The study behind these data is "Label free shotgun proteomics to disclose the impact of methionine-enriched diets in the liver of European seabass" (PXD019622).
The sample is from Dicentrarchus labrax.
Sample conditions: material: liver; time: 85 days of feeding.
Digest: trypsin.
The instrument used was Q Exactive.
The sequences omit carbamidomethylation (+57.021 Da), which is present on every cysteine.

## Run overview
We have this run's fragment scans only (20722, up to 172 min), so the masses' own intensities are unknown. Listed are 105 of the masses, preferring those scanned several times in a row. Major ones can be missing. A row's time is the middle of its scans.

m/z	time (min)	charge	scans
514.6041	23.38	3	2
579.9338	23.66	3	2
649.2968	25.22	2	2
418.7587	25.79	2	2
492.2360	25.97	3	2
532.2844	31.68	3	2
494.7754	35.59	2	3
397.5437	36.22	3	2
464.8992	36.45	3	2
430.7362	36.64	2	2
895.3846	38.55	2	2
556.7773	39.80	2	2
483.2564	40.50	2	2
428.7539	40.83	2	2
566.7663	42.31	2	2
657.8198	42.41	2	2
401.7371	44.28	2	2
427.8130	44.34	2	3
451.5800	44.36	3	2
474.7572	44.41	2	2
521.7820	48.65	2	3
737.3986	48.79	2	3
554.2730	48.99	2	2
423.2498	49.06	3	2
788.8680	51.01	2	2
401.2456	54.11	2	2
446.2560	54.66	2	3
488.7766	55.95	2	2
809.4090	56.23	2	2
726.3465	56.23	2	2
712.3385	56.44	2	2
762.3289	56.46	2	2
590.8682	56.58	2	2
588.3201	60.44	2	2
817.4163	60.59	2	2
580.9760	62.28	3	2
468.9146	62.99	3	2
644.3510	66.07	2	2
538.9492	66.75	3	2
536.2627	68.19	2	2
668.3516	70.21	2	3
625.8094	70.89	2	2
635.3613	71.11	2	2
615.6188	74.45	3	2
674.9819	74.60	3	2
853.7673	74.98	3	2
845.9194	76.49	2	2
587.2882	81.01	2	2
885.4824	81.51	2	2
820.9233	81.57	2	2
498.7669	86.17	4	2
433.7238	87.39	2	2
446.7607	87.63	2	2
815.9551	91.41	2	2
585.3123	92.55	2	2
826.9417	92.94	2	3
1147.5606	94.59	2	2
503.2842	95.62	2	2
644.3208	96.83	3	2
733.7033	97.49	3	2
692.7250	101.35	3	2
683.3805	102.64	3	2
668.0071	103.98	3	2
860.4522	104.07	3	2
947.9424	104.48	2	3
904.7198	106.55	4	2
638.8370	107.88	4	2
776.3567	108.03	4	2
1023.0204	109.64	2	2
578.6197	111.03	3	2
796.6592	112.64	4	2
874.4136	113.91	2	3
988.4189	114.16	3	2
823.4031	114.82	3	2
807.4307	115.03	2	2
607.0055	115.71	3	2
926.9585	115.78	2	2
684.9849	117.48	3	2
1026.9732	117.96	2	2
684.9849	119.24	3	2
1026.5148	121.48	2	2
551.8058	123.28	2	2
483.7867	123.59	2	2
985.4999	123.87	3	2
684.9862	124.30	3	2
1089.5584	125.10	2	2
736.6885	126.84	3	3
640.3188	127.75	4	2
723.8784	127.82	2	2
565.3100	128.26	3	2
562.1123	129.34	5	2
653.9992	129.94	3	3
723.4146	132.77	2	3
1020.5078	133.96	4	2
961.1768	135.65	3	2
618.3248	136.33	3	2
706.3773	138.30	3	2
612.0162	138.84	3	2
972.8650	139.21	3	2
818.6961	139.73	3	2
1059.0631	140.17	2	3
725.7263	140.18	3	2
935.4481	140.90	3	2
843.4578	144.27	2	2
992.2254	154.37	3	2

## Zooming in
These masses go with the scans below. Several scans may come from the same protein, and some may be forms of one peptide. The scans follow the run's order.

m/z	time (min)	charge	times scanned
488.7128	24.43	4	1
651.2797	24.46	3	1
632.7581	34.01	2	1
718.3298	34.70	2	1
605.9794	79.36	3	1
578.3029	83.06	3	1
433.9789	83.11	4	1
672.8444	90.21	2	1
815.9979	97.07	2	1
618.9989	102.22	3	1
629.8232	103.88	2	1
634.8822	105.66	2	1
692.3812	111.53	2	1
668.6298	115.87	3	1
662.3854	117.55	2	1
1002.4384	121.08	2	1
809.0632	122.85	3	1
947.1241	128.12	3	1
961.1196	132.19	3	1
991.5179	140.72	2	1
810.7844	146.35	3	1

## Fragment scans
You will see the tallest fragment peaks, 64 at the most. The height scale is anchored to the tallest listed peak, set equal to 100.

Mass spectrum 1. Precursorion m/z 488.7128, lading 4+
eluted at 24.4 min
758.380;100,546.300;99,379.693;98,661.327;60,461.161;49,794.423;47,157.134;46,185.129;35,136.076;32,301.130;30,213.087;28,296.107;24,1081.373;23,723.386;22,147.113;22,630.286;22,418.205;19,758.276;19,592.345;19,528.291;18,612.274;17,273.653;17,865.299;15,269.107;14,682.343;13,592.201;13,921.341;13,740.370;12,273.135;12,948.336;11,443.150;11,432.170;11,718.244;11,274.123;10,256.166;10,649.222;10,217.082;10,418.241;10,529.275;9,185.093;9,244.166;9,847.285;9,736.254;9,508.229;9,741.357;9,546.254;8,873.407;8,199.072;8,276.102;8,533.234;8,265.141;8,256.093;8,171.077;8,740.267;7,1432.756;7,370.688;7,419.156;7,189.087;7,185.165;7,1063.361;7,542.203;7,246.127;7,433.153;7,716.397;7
Sequences that fit:
#1 ICYHMGSETDPDQRDK (prob. 0.90)
Source protein: Peroxisomal sarcosine oxidase (pipox, A0A8C4E2U3)
Explained peaks:
imm Y: 136.076
y1: 147.113
internal DP-CO: 185.093
internal SE-CO: 189.087
internal SE-H2O: 199.072
internal DP: 213.087
internal SE: 217.082
a2: 246.127
y4-NH3 2+: 265.141
internal HM: 269.107
internal YH-CO: 273.135
y4 2+: 273.653
b2: 274.123
internal MGS: 276.102
internal YH: 301.130
y6-H2O 2+: 370.688
y6 2+: 379.693
y3: 418.241
internal YHM: 432.170
internal CYH: 461.161
y4-H2O: 528.291
y4-NH3: 529.275
y4: 546.300
internal CYHM: 592.201
internal PDQRD: 612.274
y5: 661.327
y6-H2O: 740.370
y6-NH3: 741.357
y6: 758.380
y7: 873.407

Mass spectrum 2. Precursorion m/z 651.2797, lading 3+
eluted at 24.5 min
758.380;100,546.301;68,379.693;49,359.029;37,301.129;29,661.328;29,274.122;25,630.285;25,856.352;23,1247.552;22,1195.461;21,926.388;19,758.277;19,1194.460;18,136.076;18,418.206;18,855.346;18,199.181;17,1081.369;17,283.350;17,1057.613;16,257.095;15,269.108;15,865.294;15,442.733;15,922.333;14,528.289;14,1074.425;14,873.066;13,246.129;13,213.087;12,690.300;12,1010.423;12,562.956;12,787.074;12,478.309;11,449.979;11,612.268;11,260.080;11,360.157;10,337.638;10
Same neutral mass as scan 1, in a different charge state and at about the same time. Shared peaks include that scan's b2, y4, y5, y6 and y6 2+.
Sequences that fit:
#1 ICYHMGSETDPDQRDK (prob. 0.90)
Source protein: Peroxisomal sarcosine oxidase (pipox, A0A8C4E2U3)
Explained peaks:
imm Y: 136.076
internal DP: 213.087
a2: 246.129
internal HM: 269.108
b2: 274.122
internal YH: 301.129
y6 2+: 379.693
y4-H2O: 528.289
y4: 546.301
y5: 661.328
y6: 758.380
b10: 1194.460
b10 iso1: 1195.461
y11: 1247.552

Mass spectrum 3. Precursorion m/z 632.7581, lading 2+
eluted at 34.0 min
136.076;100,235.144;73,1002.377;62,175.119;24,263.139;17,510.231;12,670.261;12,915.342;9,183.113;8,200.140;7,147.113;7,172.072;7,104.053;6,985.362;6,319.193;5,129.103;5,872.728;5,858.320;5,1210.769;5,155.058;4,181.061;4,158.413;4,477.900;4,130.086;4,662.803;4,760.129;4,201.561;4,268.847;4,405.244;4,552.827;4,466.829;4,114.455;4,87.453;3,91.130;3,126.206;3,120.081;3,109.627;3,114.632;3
Sequences that fit:
#1 YVSGGMCGYDR (prob. 0.99)
Source protein: SEC14-like protein 2 (sec14l7, A0A8C4DZT9)
Explained peaks:
imm M: 104.053
imm Y: 136.076
y1: 175.119
a2: 235.144
b2: 263.139
y4: 510.231
y5: 670.261
y7: 858.320
y8: 915.342
y9: 1002.377

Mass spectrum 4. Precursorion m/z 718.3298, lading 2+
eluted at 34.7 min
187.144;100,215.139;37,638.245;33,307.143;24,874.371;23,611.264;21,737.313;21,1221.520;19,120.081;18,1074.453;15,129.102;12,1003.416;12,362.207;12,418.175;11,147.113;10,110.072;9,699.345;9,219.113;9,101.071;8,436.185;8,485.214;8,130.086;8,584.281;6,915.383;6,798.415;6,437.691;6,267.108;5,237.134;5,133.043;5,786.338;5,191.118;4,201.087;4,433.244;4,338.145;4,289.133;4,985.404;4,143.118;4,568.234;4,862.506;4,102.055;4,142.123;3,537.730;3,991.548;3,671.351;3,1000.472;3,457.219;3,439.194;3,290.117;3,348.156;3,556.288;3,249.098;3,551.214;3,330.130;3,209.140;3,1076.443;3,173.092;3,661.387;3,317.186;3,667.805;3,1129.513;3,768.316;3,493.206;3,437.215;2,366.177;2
Sequences that fit:
#1 TIFAEHVSDECK (prob. 0.99)
Source protein: Large ribosomal subunit protein uL3 (rpl3, A0A8C4I257)
Explained peaks:
imm E: 102.055
imm H: 110.072
imm F: 120.081
y1-H2O: 129.102
y1-NH3: 130.086
imm C(cam): 133.043
y1: 147.113
internal AE-CO: 173.092
a2: 187.144
internal FA-CO: 191.118
internal AE: 201.087
internal HV-CO: 209.140
b2: 215.139
internal FA: 219.113
internal HV: 237.134
internal EH-H2O: 249.098
internal EH: 267.108
y2-H2O: 289.133
y2-NH3: 290.117
y2: 307.143
internal AEH: 338.145
internal FAE: 348.156
b3: 362.207
internal EHV: 366.177
y3-H2O: 418.175
b4: 433.244
y3: 436.185
internal AEHV: 437.215
y7 2+: 437.691
internal HVSD: 439.194
internal FAEH: 485.214
y8-H2O 2+: 493.206
y9 2+: 537.730
y4: 551.214
y10 2+: 611.264
y5: 638.245
y11 2+: 667.805
a6: 671.351
b6: 699.345
y6: 737.313
b7: 798.415
y7: 874.371
y8-H2O: 985.404
b9: 1000.472
y8: 1003.416
y9: 1074.453
b10: 1129.513
y10: 1221.520

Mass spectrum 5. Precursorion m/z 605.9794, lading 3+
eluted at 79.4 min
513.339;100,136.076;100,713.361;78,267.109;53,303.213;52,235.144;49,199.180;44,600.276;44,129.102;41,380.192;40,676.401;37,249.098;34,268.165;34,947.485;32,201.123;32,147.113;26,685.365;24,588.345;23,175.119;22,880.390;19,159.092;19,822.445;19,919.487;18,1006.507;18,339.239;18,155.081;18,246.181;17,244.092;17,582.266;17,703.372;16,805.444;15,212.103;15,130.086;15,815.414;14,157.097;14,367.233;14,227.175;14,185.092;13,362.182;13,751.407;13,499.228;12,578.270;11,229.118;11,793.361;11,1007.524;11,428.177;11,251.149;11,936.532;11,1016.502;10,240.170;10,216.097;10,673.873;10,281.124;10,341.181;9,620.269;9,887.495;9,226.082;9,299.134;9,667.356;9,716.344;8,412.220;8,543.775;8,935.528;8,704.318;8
Sequences that fit:
#1 EHIYGLPSNEYPGLVK (prob. 0.99)
Source protein: Peroxisomal sarcosine oxidase (pipox, A0A8C4E2U3)
Explained peaks:
y1-H2O: 129.102
y1-NH3: 130.086
imm Y: 136.076
y1: 147.113
internal PG: 155.081
internal PS-CO: 157.097
internal PS: 185.092
internal NE-CO: 216.097
internal NE-H2O: 226.082
internal NE: 244.092
y2: 246.181
b2-H2O: 249.098
internal HI: 251.149
b2: 267.109
internal GLP: 268.165
internal PSN-H2O: 281.124
internal PSN: 299.134
b3-H2O: 362.182
internal PGLV: 367.233
b3: 380.192
internal LPSN: 412.220
internal PSNE: 428.177
y5: 513.339
y10-NH3 2+: 543.775
b5-H2O: 582.266
b5: 600.276
y6: 676.401
a6: 685.365
b6: 713.361
y7: 805.444
y8: 919.487

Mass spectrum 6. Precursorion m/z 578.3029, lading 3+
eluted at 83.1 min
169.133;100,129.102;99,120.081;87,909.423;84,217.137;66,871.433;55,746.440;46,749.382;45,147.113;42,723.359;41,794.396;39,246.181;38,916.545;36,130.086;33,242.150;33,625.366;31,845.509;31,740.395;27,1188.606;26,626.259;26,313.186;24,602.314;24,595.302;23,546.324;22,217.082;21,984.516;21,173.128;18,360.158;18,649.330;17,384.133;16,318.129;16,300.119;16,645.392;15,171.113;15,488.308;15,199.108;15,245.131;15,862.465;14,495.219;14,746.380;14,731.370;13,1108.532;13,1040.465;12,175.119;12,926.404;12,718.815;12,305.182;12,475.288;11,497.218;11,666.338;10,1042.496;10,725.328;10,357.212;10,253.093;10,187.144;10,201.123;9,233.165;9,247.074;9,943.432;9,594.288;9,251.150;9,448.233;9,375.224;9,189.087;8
Sequences that fit:
#1 KSETVGFIMDHLEVK (prob. 0.99)
Source protein: Medium-chain acyl-CoA ligase ACSF2, mitochondrial (acsf2, A0A8C4DFY0)
Explained peaks:
imm F: 120.081
y1-H2O: 129.102
y1-NH3: 130.086
y1: 147.113
b2-NH3: 199.108
y2: 246.181
internal SET-H2O: 300.119
y5 2+: 313.186
internal SET: 318.129
y3-H2O: 357.212
internal IMD: 360.158
y3: 375.224
internal MDH: 384.133
y4: 488.308
internal DHLE: 495.219
internal IMDH: 497.218
b6: 602.314
y5: 625.366
b7-H2O: 731.370
y6: 740.395
b7: 749.382
y14-NH3 2+: 794.396
b8: 862.465
y7: 871.433
y8: 984.516
b10: 1108.532
y10: 1188.606

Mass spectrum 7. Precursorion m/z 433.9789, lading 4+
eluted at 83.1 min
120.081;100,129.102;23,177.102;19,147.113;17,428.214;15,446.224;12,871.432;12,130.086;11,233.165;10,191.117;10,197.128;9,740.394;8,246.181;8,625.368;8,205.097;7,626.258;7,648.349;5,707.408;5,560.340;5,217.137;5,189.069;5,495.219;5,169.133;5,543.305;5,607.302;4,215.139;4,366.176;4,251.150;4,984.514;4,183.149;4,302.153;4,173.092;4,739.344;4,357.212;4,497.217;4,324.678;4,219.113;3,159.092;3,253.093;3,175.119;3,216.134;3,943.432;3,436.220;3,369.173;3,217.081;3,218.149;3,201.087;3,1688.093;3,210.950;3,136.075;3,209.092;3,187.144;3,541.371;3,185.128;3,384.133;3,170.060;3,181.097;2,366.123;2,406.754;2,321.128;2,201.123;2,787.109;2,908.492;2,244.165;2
The same neutral mass as scan 6, at another charge and at about the same time. Recurring here: scan 6's y1, y2, y5, y6, y7 and y8.
Sequences that fit:
#1 KSETVGFIMDHLEVK (prob. 0.99)
Source protein: Medium-chain acyl-CoA ligase ACSF2, mitochondrial (acsf2, A0A8C4DFY0)
Explained peaks:
imm F: 120.081
y1-H2O: 129.102
y1-NH3: 130.086
y1: 147.113
b3 2+: 173.092
internal GF-CO: 177.102
internal TV: 201.123
internal GF: 205.097
b2: 216.134
internal SE: 217.081
y2: 246.181
internal HL: 251.150
internal DH: 253.093
y3-H2O: 357.212
internal DHL: 366.176
internal MDH: 384.133
b4-H2O: 428.214
y7 2+: 436.220
b4: 446.224
internal DHLE: 495.219
internal IMDH: 497.217
y5: 625.368
y6: 740.394
y7: 871.432
y8: 984.514

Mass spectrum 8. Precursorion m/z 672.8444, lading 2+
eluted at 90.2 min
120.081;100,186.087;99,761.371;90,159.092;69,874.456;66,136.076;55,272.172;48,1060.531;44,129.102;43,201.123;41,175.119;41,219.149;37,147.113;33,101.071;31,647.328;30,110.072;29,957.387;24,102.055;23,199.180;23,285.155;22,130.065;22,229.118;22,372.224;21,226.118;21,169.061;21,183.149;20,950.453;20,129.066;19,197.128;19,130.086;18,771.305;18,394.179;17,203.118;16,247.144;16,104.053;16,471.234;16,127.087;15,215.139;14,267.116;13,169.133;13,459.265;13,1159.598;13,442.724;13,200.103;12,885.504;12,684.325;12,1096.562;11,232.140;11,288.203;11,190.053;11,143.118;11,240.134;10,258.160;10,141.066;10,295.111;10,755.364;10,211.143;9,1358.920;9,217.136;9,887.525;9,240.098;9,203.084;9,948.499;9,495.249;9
Sequences that fit:
#1 GQVWINGMNLGR (prob. 0.99)
Source protein: Beta-galactosidase (glb1l, A0A8C4DAQ0)
Explained peaks:
imm Q: 101.071
imm M: 104.053
imm W: 159.092
b2-NH3: 169.061
y1: 175.119
b2: 186.087
y2: 232.140
b3: 285.155
y4: 459.265
b4: 471.234
y6: 647.328
y7: 761.371
y8: 874.456
y9: 1060.531
y10: 1159.598

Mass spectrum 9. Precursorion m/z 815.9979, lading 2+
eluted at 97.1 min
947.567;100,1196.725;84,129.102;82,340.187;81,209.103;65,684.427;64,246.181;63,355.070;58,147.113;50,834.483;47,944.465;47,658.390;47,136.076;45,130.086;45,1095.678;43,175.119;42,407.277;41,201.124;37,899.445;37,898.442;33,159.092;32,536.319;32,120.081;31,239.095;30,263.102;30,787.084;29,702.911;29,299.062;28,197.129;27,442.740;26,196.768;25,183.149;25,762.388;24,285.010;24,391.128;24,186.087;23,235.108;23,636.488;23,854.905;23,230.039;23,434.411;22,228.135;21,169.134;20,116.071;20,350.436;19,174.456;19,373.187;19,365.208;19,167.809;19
Sequences that fit:
#1 LLAHTGLQLPLEVVK (prob. 0.99)
Source protein: Peroxisomal sarcosine oxidase (pipox, A0A8C4E2U3)
Explained peaks:
y1-H2O: 129.102
y1-NH3: 130.086
y1: 147.113
y2: 246.181
internal PLE: 340.187
b5: 536.319
y12-H2O 2+: 658.390
y6: 684.427
y13 2+: 702.911
b8: 834.483
b9: 947.567
y10: 1095.678
y11: 1196.725

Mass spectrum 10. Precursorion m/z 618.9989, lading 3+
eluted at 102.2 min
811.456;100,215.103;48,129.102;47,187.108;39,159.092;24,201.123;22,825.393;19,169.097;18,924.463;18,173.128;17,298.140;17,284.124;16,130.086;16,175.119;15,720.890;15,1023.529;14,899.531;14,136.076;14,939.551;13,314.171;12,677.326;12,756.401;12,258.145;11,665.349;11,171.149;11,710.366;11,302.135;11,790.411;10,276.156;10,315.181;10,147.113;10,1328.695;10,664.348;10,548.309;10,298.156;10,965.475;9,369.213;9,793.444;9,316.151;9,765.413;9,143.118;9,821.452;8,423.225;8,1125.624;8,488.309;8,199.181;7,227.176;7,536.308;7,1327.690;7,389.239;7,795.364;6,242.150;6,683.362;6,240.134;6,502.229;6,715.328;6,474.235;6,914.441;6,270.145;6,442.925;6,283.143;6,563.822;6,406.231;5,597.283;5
Sequences that fit:
#1 VDSIISDWKPPEVIEK (prob. 0.99)
Source protein: SEC14-like protein 2 (sec14l7, A0A8C4DZT9)
Explained peaks:
y1-H2O: 129.102
y1-NH3: 130.086
y1: 147.113
imm W: 159.092
internal SI-CO: 173.128
a2: 187.108
internal II-CO: 199.181
internal SI: 201.123
b2: 215.103
internal II: 227.176
y2-H2O: 258.145
y2: 276.156
b3-H2O: 284.124
internal DSI-H2O: 298.140
b3: 302.135
internal WK: 315.181
internal DSI: 316.151
y3: 389.239
y7 2+: 406.231
internal PPEV: 423.225
y4: 488.309
internal ISDW: 502.229
internal PPEVI: 536.308
y11 2+: 664.348
internal PPEVIE: 665.349
y12 2+: 720.890
y7-H2O: 793.444
y7: 811.456
y8: 939.551
y9: 1125.624
y11: 1327.690
y11 iso1: 1328.695

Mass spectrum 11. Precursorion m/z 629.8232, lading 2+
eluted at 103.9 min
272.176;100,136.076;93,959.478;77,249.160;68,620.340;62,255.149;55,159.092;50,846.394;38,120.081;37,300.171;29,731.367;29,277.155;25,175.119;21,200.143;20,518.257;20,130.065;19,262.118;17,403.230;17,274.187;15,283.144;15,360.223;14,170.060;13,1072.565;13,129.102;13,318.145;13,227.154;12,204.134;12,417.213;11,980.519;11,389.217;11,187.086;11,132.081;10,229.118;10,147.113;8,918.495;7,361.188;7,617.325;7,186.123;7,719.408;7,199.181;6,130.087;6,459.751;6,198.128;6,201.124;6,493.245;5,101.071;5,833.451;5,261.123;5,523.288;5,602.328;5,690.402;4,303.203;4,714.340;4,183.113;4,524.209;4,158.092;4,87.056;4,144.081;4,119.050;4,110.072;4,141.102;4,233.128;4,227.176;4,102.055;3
Sequences that fit:
#1 WLLDNVDEVR (prob. 0.99)
Source protein: glycerol kinase (LOC127366199, A0A8C4HTV9)
Explained peaks:
imm N: 87.056
imm E: 102.055
y1-NH3: 158.092
imm W: 159.092
y1: 175.119
a2: 272.176
y2: 274.187
b2: 300.171
y3: 403.230
y4: 518.257
y5: 617.325
y6-NH3: 714.340
y6: 731.367
y7: 846.394
y8: 959.478
y9: 1072.565

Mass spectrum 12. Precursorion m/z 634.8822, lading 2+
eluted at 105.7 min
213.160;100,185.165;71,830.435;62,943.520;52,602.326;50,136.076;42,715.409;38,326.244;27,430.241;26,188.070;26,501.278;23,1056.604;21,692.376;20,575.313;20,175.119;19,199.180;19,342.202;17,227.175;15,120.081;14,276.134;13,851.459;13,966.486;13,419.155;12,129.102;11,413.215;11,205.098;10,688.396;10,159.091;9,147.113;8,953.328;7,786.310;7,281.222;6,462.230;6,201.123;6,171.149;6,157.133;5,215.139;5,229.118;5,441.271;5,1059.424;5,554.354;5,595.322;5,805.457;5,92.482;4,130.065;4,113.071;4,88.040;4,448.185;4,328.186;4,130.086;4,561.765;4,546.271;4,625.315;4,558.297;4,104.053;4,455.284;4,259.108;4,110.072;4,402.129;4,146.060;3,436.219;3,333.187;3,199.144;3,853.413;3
Sequences that fit:
#1 VLILDLTAPSAR (prob. 0.99)
Source protein: Thioredoxin reductase 1, cytoplasmic (LOC127358961, A0A8P4K6V0)
Explained peaks:
imm D: 88.040
y1: 175.119
a2: 185.165
internal LI-CO: 199.180
internal LD-CO: 201.123
b2: 213.160
internal LT: 215.139
internal LI: 227.175
internal LD: 229.118
b3: 326.244
y3: 333.187
internal ILD: 342.202
y4-NH3: 413.215
y4: 430.241
internal LILD: 455.284
y5: 501.278
b5: 554.354
y6: 602.326
y7: 715.409
y8: 830.435
y9: 943.520
y10: 1056.604

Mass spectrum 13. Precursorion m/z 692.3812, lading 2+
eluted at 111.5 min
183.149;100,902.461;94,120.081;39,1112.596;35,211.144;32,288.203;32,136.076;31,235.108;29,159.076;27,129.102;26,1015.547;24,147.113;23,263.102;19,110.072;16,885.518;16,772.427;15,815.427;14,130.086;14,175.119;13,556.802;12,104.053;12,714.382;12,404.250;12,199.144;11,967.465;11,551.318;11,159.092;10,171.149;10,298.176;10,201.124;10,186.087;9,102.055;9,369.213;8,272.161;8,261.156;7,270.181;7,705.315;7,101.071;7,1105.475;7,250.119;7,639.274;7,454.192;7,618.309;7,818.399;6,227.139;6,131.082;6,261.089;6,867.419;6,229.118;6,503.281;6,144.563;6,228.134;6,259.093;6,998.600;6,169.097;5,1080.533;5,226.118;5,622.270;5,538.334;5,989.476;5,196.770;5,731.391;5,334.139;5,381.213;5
Sequences that fit:
#1 TGLPISTYFSAVK (prob. 0.99)
Source protein: glycerol kinase (LOC127366199, A0A8C4HTV9)
Explained peaks:
imm F: 120.081
y1-H2O: 129.102
y1-NH3: 130.086
a2: 131.082
imm Y: 136.076
y1: 147.113
b2: 159.076
b3: 272.161
internal PIS: 298.176
b4: 369.213
y4: 404.250
y5: 551.318
y10 2+: 556.802
y6: 714.382
y7: 815.427
y8: 902.461
y9: 1015.547
y10: 1112.596

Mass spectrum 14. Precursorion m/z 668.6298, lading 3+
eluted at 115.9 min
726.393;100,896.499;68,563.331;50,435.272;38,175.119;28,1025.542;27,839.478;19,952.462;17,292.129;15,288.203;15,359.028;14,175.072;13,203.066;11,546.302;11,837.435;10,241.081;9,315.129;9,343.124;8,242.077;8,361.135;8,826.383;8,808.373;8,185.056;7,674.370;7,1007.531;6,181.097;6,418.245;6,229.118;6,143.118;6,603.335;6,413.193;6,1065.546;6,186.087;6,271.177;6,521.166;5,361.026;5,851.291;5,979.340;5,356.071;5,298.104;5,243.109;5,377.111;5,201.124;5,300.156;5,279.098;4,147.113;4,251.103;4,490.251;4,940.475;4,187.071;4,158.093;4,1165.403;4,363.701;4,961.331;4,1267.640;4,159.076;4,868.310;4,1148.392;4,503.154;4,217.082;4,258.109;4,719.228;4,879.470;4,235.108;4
Sequences that fit:
#1 DSGTCTDGGQEGLYQFLR (prob. 0.99)
Source protein: Aldehyde dehydrogenase 16 family, member A1 (aldh16a1, A0A8C4HNL2)
Explained peaks:
y1-NH3: 158.093
internal GT: 159.076
a2: 175.072
y1: 175.119
b2-H2O: 185.056
internal GQ: 186.087
internal EG: 187.071
b2: 203.066
internal TD: 217.082
b3-H2O: 242.077
internal GGQ: 243.109
internal QE: 258.109
y2-NH3: 271.177
y2: 288.203
internal YQ: 292.129
internal EGL: 300.156
internal GQE: 315.129
b4-H2O: 343.124
b4: 361.135
y5 2+: 363.701
internal CTD: 377.111
y3-NH3: 418.245
y3: 435.272
b5-H2O: 503.154
b5: 521.166
y4-NH3: 546.302
y4: 563.331
b7-H2O: 719.228
y5: 726.393
y6: 839.478
b9: 851.291
y7-NH3: 879.470
y7: 896.499
b10-H2O: 961.331
b10: 979.340
y8-H2O: 1007.531
y8: 1025.542
b12: 1165.403
y11: 1267.640

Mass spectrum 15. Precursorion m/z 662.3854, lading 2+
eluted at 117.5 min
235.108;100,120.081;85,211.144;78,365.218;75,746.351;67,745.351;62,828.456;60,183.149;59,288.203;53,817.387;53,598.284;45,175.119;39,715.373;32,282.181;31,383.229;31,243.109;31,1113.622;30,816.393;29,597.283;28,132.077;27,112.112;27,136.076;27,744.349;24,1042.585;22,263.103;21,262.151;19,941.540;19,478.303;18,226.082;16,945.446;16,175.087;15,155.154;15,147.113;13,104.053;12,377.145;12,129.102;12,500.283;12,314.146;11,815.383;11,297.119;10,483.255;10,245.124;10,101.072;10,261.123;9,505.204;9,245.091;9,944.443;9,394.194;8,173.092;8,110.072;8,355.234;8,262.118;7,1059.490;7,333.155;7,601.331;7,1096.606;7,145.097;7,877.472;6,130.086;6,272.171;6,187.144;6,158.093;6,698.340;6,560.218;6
Sequences that fit: not identified

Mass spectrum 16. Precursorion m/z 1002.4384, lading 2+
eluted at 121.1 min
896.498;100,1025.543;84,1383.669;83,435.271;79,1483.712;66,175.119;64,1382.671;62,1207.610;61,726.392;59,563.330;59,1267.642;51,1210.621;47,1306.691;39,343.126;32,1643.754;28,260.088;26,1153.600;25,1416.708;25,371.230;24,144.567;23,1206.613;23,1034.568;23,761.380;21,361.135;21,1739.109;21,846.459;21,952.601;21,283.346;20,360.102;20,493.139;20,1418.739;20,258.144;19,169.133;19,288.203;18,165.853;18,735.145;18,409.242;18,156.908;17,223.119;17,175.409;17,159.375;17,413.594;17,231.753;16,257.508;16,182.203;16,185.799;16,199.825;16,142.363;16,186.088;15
The same neutral mass as scan 14, in a different charge state, but 5 min later. Recurring here: that scan's y1, y2, y3, y4, y5, y7, y8 and y11.
Sequences that fit:
#1 DSGTCTDGGQEGLYQFLR (prob. 0.99)
Source protein: Aldehyde dehydrogenase 16 family, member A1 (aldh16a1, A0A8C4HNL2)
Explained peaks:
y1: 175.119
internal GQ: 186.088
b3: 260.088
y2: 288.203
b4-H2O: 343.126
b4: 361.135
y3: 435.271
y4: 563.330
y5: 726.392
y7: 896.498
y8: 1025.543
y9: 1153.600
y10: 1210.621
y11: 1267.642
y12: 1382.671
y12 iso1: 1383.669
y13: 1483.712
y14: 1643.754

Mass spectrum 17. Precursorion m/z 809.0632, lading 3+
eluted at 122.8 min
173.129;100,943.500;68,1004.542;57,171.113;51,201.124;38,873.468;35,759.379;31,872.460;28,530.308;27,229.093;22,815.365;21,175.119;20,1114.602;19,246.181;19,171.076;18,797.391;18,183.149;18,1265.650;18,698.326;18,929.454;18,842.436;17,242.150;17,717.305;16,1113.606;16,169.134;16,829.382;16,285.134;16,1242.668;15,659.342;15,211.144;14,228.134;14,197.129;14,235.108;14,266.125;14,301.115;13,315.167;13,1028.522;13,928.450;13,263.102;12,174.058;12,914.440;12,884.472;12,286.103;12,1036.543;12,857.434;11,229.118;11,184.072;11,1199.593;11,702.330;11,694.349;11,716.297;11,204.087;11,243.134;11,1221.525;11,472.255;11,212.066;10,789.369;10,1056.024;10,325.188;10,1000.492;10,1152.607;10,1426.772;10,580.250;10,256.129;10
Sequences that fit:
#1 SINPLGGFVHYGDVTNDFVM(ox)VK (prob. 0.60)
Source protein: Large ribosomal subunit protein uL3 (rpl3, A0A8C4I257), if the peptide is right
Explained peaks:
a2: 173.129
b2: 201.124
internal LGG: 228.134
y2: 246.181
b3: 315.167
internal INP: 325.188
internal PLGGF: 472.255
y12 2+: 702.330
y9-CH4SO: 1004.542
y19 2+: 1056.024

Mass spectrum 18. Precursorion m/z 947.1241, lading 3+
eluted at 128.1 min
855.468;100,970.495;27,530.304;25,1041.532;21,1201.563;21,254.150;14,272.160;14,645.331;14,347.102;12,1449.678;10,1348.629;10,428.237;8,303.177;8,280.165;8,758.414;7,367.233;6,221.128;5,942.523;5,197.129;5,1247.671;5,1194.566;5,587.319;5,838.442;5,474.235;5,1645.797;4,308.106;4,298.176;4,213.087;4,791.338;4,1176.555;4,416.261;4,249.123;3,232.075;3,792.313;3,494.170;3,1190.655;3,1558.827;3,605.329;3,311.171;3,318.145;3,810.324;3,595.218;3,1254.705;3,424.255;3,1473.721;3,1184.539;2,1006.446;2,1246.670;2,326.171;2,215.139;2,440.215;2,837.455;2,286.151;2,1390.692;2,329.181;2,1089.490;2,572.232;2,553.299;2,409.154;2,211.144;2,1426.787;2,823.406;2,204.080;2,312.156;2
Sequences that fit:
#1 GITIGYGTTENSPVTFCADPLDNIQR (prob. 0.99)
Source protein: Medium-chain acyl-CoA ligase ACSF2, mitochondrial (acsf2, A0A8C4DFY0)
Explained peaks:
internal PV: 197.129
internal CA-CO: 204.080
internal PL: 211.144
internal DP: 213.087
internal IT: 215.139
internal TF-CO: 221.128
internal CA: 232.075
internal TF: 249.123
b3-H2O: 254.150
b3: 272.160
internal PVT-H2O: 280.165
y2-NH3: 286.151
internal PVT: 298.176
y2: 303.177
internal FC: 308.106
internal DPL: 326.171
internal CAD: 347.102
b4-H2O: 367.233
internal TFC: 409.154
y3: 416.261
b5-H2O: 424.255
y7 2+: 428.237
internal PLDN: 440.215
internal FCAD: 494.170
y4: 530.304
internal PLDNI: 553.299
b6-H2O: 587.319
b6: 605.329
y5: 645.331
y6: 758.414
y14 2+: 823.406
y7-H2O: 837.455
y7-NH3: 838.442
y7: 855.468
y8: 970.495
y9: 1041.532
b12-H2O: 1176.555
y10-NH3: 1184.539
b12: 1194.566
y10: 1201.563
y11: 1348.629
b14: 1390.692
y12: 1449.678
b15-H2O: 1473.721
y14: 1645.797

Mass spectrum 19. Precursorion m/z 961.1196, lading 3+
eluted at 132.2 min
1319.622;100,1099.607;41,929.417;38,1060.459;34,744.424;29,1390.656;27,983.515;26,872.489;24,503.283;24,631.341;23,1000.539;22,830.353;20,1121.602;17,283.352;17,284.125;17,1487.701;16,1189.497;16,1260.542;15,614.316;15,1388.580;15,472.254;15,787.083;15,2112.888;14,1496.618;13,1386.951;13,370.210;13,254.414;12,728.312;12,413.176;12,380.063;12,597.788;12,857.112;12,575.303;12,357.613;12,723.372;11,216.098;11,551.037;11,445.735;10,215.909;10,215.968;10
Sequences that fit:
#1 GMLHFEDVMEAGSSQYVQQLQDLQK (prob. 0.90)
Source protein: Medium-chain acyl-CoA ligase ACSF2, mitochondrial (acsf2, A0A8C4DFY0)
Explained peaks:
internal SQ: 216.098
internal QQL: 370.210
y4: 503.283
y5-NH3: 614.316
y5: 631.341
y6: 744.424
b7: 830.353
y7: 872.489
b8: 929.417
y8-NH3: 983.515
y8: 1000.539
b9: 1060.459
y9: 1099.607
b10: 1189.497
b11: 1260.542

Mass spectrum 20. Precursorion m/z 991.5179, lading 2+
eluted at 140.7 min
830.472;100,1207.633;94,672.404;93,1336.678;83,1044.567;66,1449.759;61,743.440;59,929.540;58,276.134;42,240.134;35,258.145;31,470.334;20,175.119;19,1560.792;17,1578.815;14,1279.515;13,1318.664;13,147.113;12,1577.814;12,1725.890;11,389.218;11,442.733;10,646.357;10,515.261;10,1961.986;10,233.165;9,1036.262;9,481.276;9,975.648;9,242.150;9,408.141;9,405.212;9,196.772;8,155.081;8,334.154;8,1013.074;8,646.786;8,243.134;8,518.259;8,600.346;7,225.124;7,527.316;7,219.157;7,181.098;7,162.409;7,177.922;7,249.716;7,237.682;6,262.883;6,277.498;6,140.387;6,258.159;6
Sequences that fit:
#1 GSIFQLEYDVSAPSSLLR (prob. 0.99)
Source protein: SEC14-like protein 2 (sec14l7, A0A8C4DZT9)
Explained peaks:
y1: 175.119
internal LE-H2O: 225.124
b3-H2O: 240.134
internal QL: 242.150
internal LE: 243.134
b3: 258.145
internal FQ: 276.134
internal IFQ: 389.218
b4: 405.212
internal EYD: 408.141
b5-H2O: 515.261
internal FQLE: 518.259
b6: 646.357
y6: 672.404
y7: 743.440
y8: 830.472
y9: 929.540
y10: 1044.567
y11: 1207.633
y12-H2O: 1318.664
y12: 1336.678
y13: 1449.759
y14-NH3: 1560.792
y14: 1577.814
y14 iso1: 1578.815

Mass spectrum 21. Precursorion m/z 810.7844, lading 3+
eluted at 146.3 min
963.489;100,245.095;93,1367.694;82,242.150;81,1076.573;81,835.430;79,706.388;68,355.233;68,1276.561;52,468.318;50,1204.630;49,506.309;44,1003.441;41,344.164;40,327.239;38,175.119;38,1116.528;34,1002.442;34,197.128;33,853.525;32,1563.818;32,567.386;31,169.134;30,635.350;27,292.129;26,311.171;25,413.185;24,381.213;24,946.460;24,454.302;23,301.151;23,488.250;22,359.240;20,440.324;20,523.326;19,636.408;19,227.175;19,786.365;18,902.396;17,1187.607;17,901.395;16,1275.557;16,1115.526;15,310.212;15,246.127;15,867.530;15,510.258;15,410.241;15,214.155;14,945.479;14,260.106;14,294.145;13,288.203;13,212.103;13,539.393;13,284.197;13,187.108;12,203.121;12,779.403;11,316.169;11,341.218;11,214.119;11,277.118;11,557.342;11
Sequences that fit:
#1 AGIILVSVNPVYQLQEAEFALR (prob. 0.99)
Source protein: Medium-chain acyl-CoA ligase ACSF2, mitochondrial (acsf2, A0A8C4DFY0)
Explained peaks:
internal PV-CO: 169.134
y1: 175.119
internal VS: 187.108
internal PV: 197.128
internal NP: 212.103
internal VN: 214.119
a3: 214.155
internal II: 227.175
b3: 242.150
internal EF: 277.118
internal GII: 284.197
y2: 288.203
internal YQ: 292.129
internal SVN: 301.151
internal VNP: 311.171
a4: 327.239
b4: 355.233
y3: 359.240
internal VNPV: 410.241
a5: 440.324
b5: 468.318
internal PVYQ: 488.250
y4: 506.309
a6: 539.393
b6: 567.386
y5: 635.350
b7-H2O: 636.408
y6: 706.388
y7: 835.430
b9: 867.530
y8-H2O: 945.479
y8-NH3: 946.460
y8: 963.489
y9: 1076.573
y10-NH3: 1187.607
y10: 1204.630
y11: 1367.694
y13: 1563.818

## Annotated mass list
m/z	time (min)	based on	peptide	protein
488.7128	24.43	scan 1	ICYHMGSETDPDQRDK	pipox
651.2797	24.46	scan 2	ICYHMGSETDPDQRDK	pipox
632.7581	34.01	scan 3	YVSGGMCGYDR	sec14l7
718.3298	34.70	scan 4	TIFAEHVSDECK	rpl3
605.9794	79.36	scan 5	EHIYGLPSNEYPGLVK	pipox
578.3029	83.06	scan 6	KSETVGFIMDHLEVK	acsf2
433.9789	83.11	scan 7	KSETVGFIMDHLEVK	acsf2
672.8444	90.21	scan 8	GQVWINGMNLGR	glb1l
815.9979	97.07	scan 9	LLAHTGLQLPLEVVK	pipox
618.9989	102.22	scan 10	VDSIISDWKPPEVIEK	sec14l7
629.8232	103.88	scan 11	WLLDNVDEVR	glycerol kinase (A0A8C4HTV9)
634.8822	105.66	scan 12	VLILDLTAPSAR	Thioredoxin reductase 1, cytoplasmic (A0A8P4K6V0)
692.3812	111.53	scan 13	TGLPISTYFSAVK	glycerol kinase (A0A8C4HTV9)
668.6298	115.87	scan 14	DSGTCTDGGQEGLYQFLR	aldh16a1
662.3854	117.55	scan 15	not assigned	-
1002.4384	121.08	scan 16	DSGTCTDGGQEGLYQFLR	aldh16a1
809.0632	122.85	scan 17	SINPLGGFVHYGDVTNDFVM(ox)VK (uncertain)	rpl3, if the peptide is right
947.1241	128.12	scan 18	GITIGYGTTENSPVTFCADPLDNIQR	acsf2
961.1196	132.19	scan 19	GMLHFEDVMEAGSSQYVQQLQDLQK	acsf2
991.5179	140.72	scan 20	GSIFQLEYDVSAPSSLLR	sec14l7
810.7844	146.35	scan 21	AGIILVSVNPVYQLQEAEFALR	acsf2

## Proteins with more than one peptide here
- Scans 1, 2, 5 and 9: 3 peptides of Peroxisomal sarcosine oxidase (pipox, A0A8C4E2U3). These scans cover residues 208-222 and 255-286 of its 388 residues.
- Scans 3, 10 and 20: 3 peptides of SEC14-like protein 2 (sec14l7, A0A8C4DZT9). These scans cover residues 68-94 and 288-305 of its 399 residues.
- Scans 6, 7, 18, 19 and 21: 4 peptides of Medium-chain acyl-CoA ligase ACSF2, mitochondrial (acsf2, A0A8C4DFY0). These scans cover residues 115-136, 193-217 and 368-408 of its 573 residues.
- Scans 11 and 13: 2 peptides of glycerol kinase (LOC127366199, A0A8C4HTV9). These scans cover residues 151-163 and 166-175 of its 556 residues.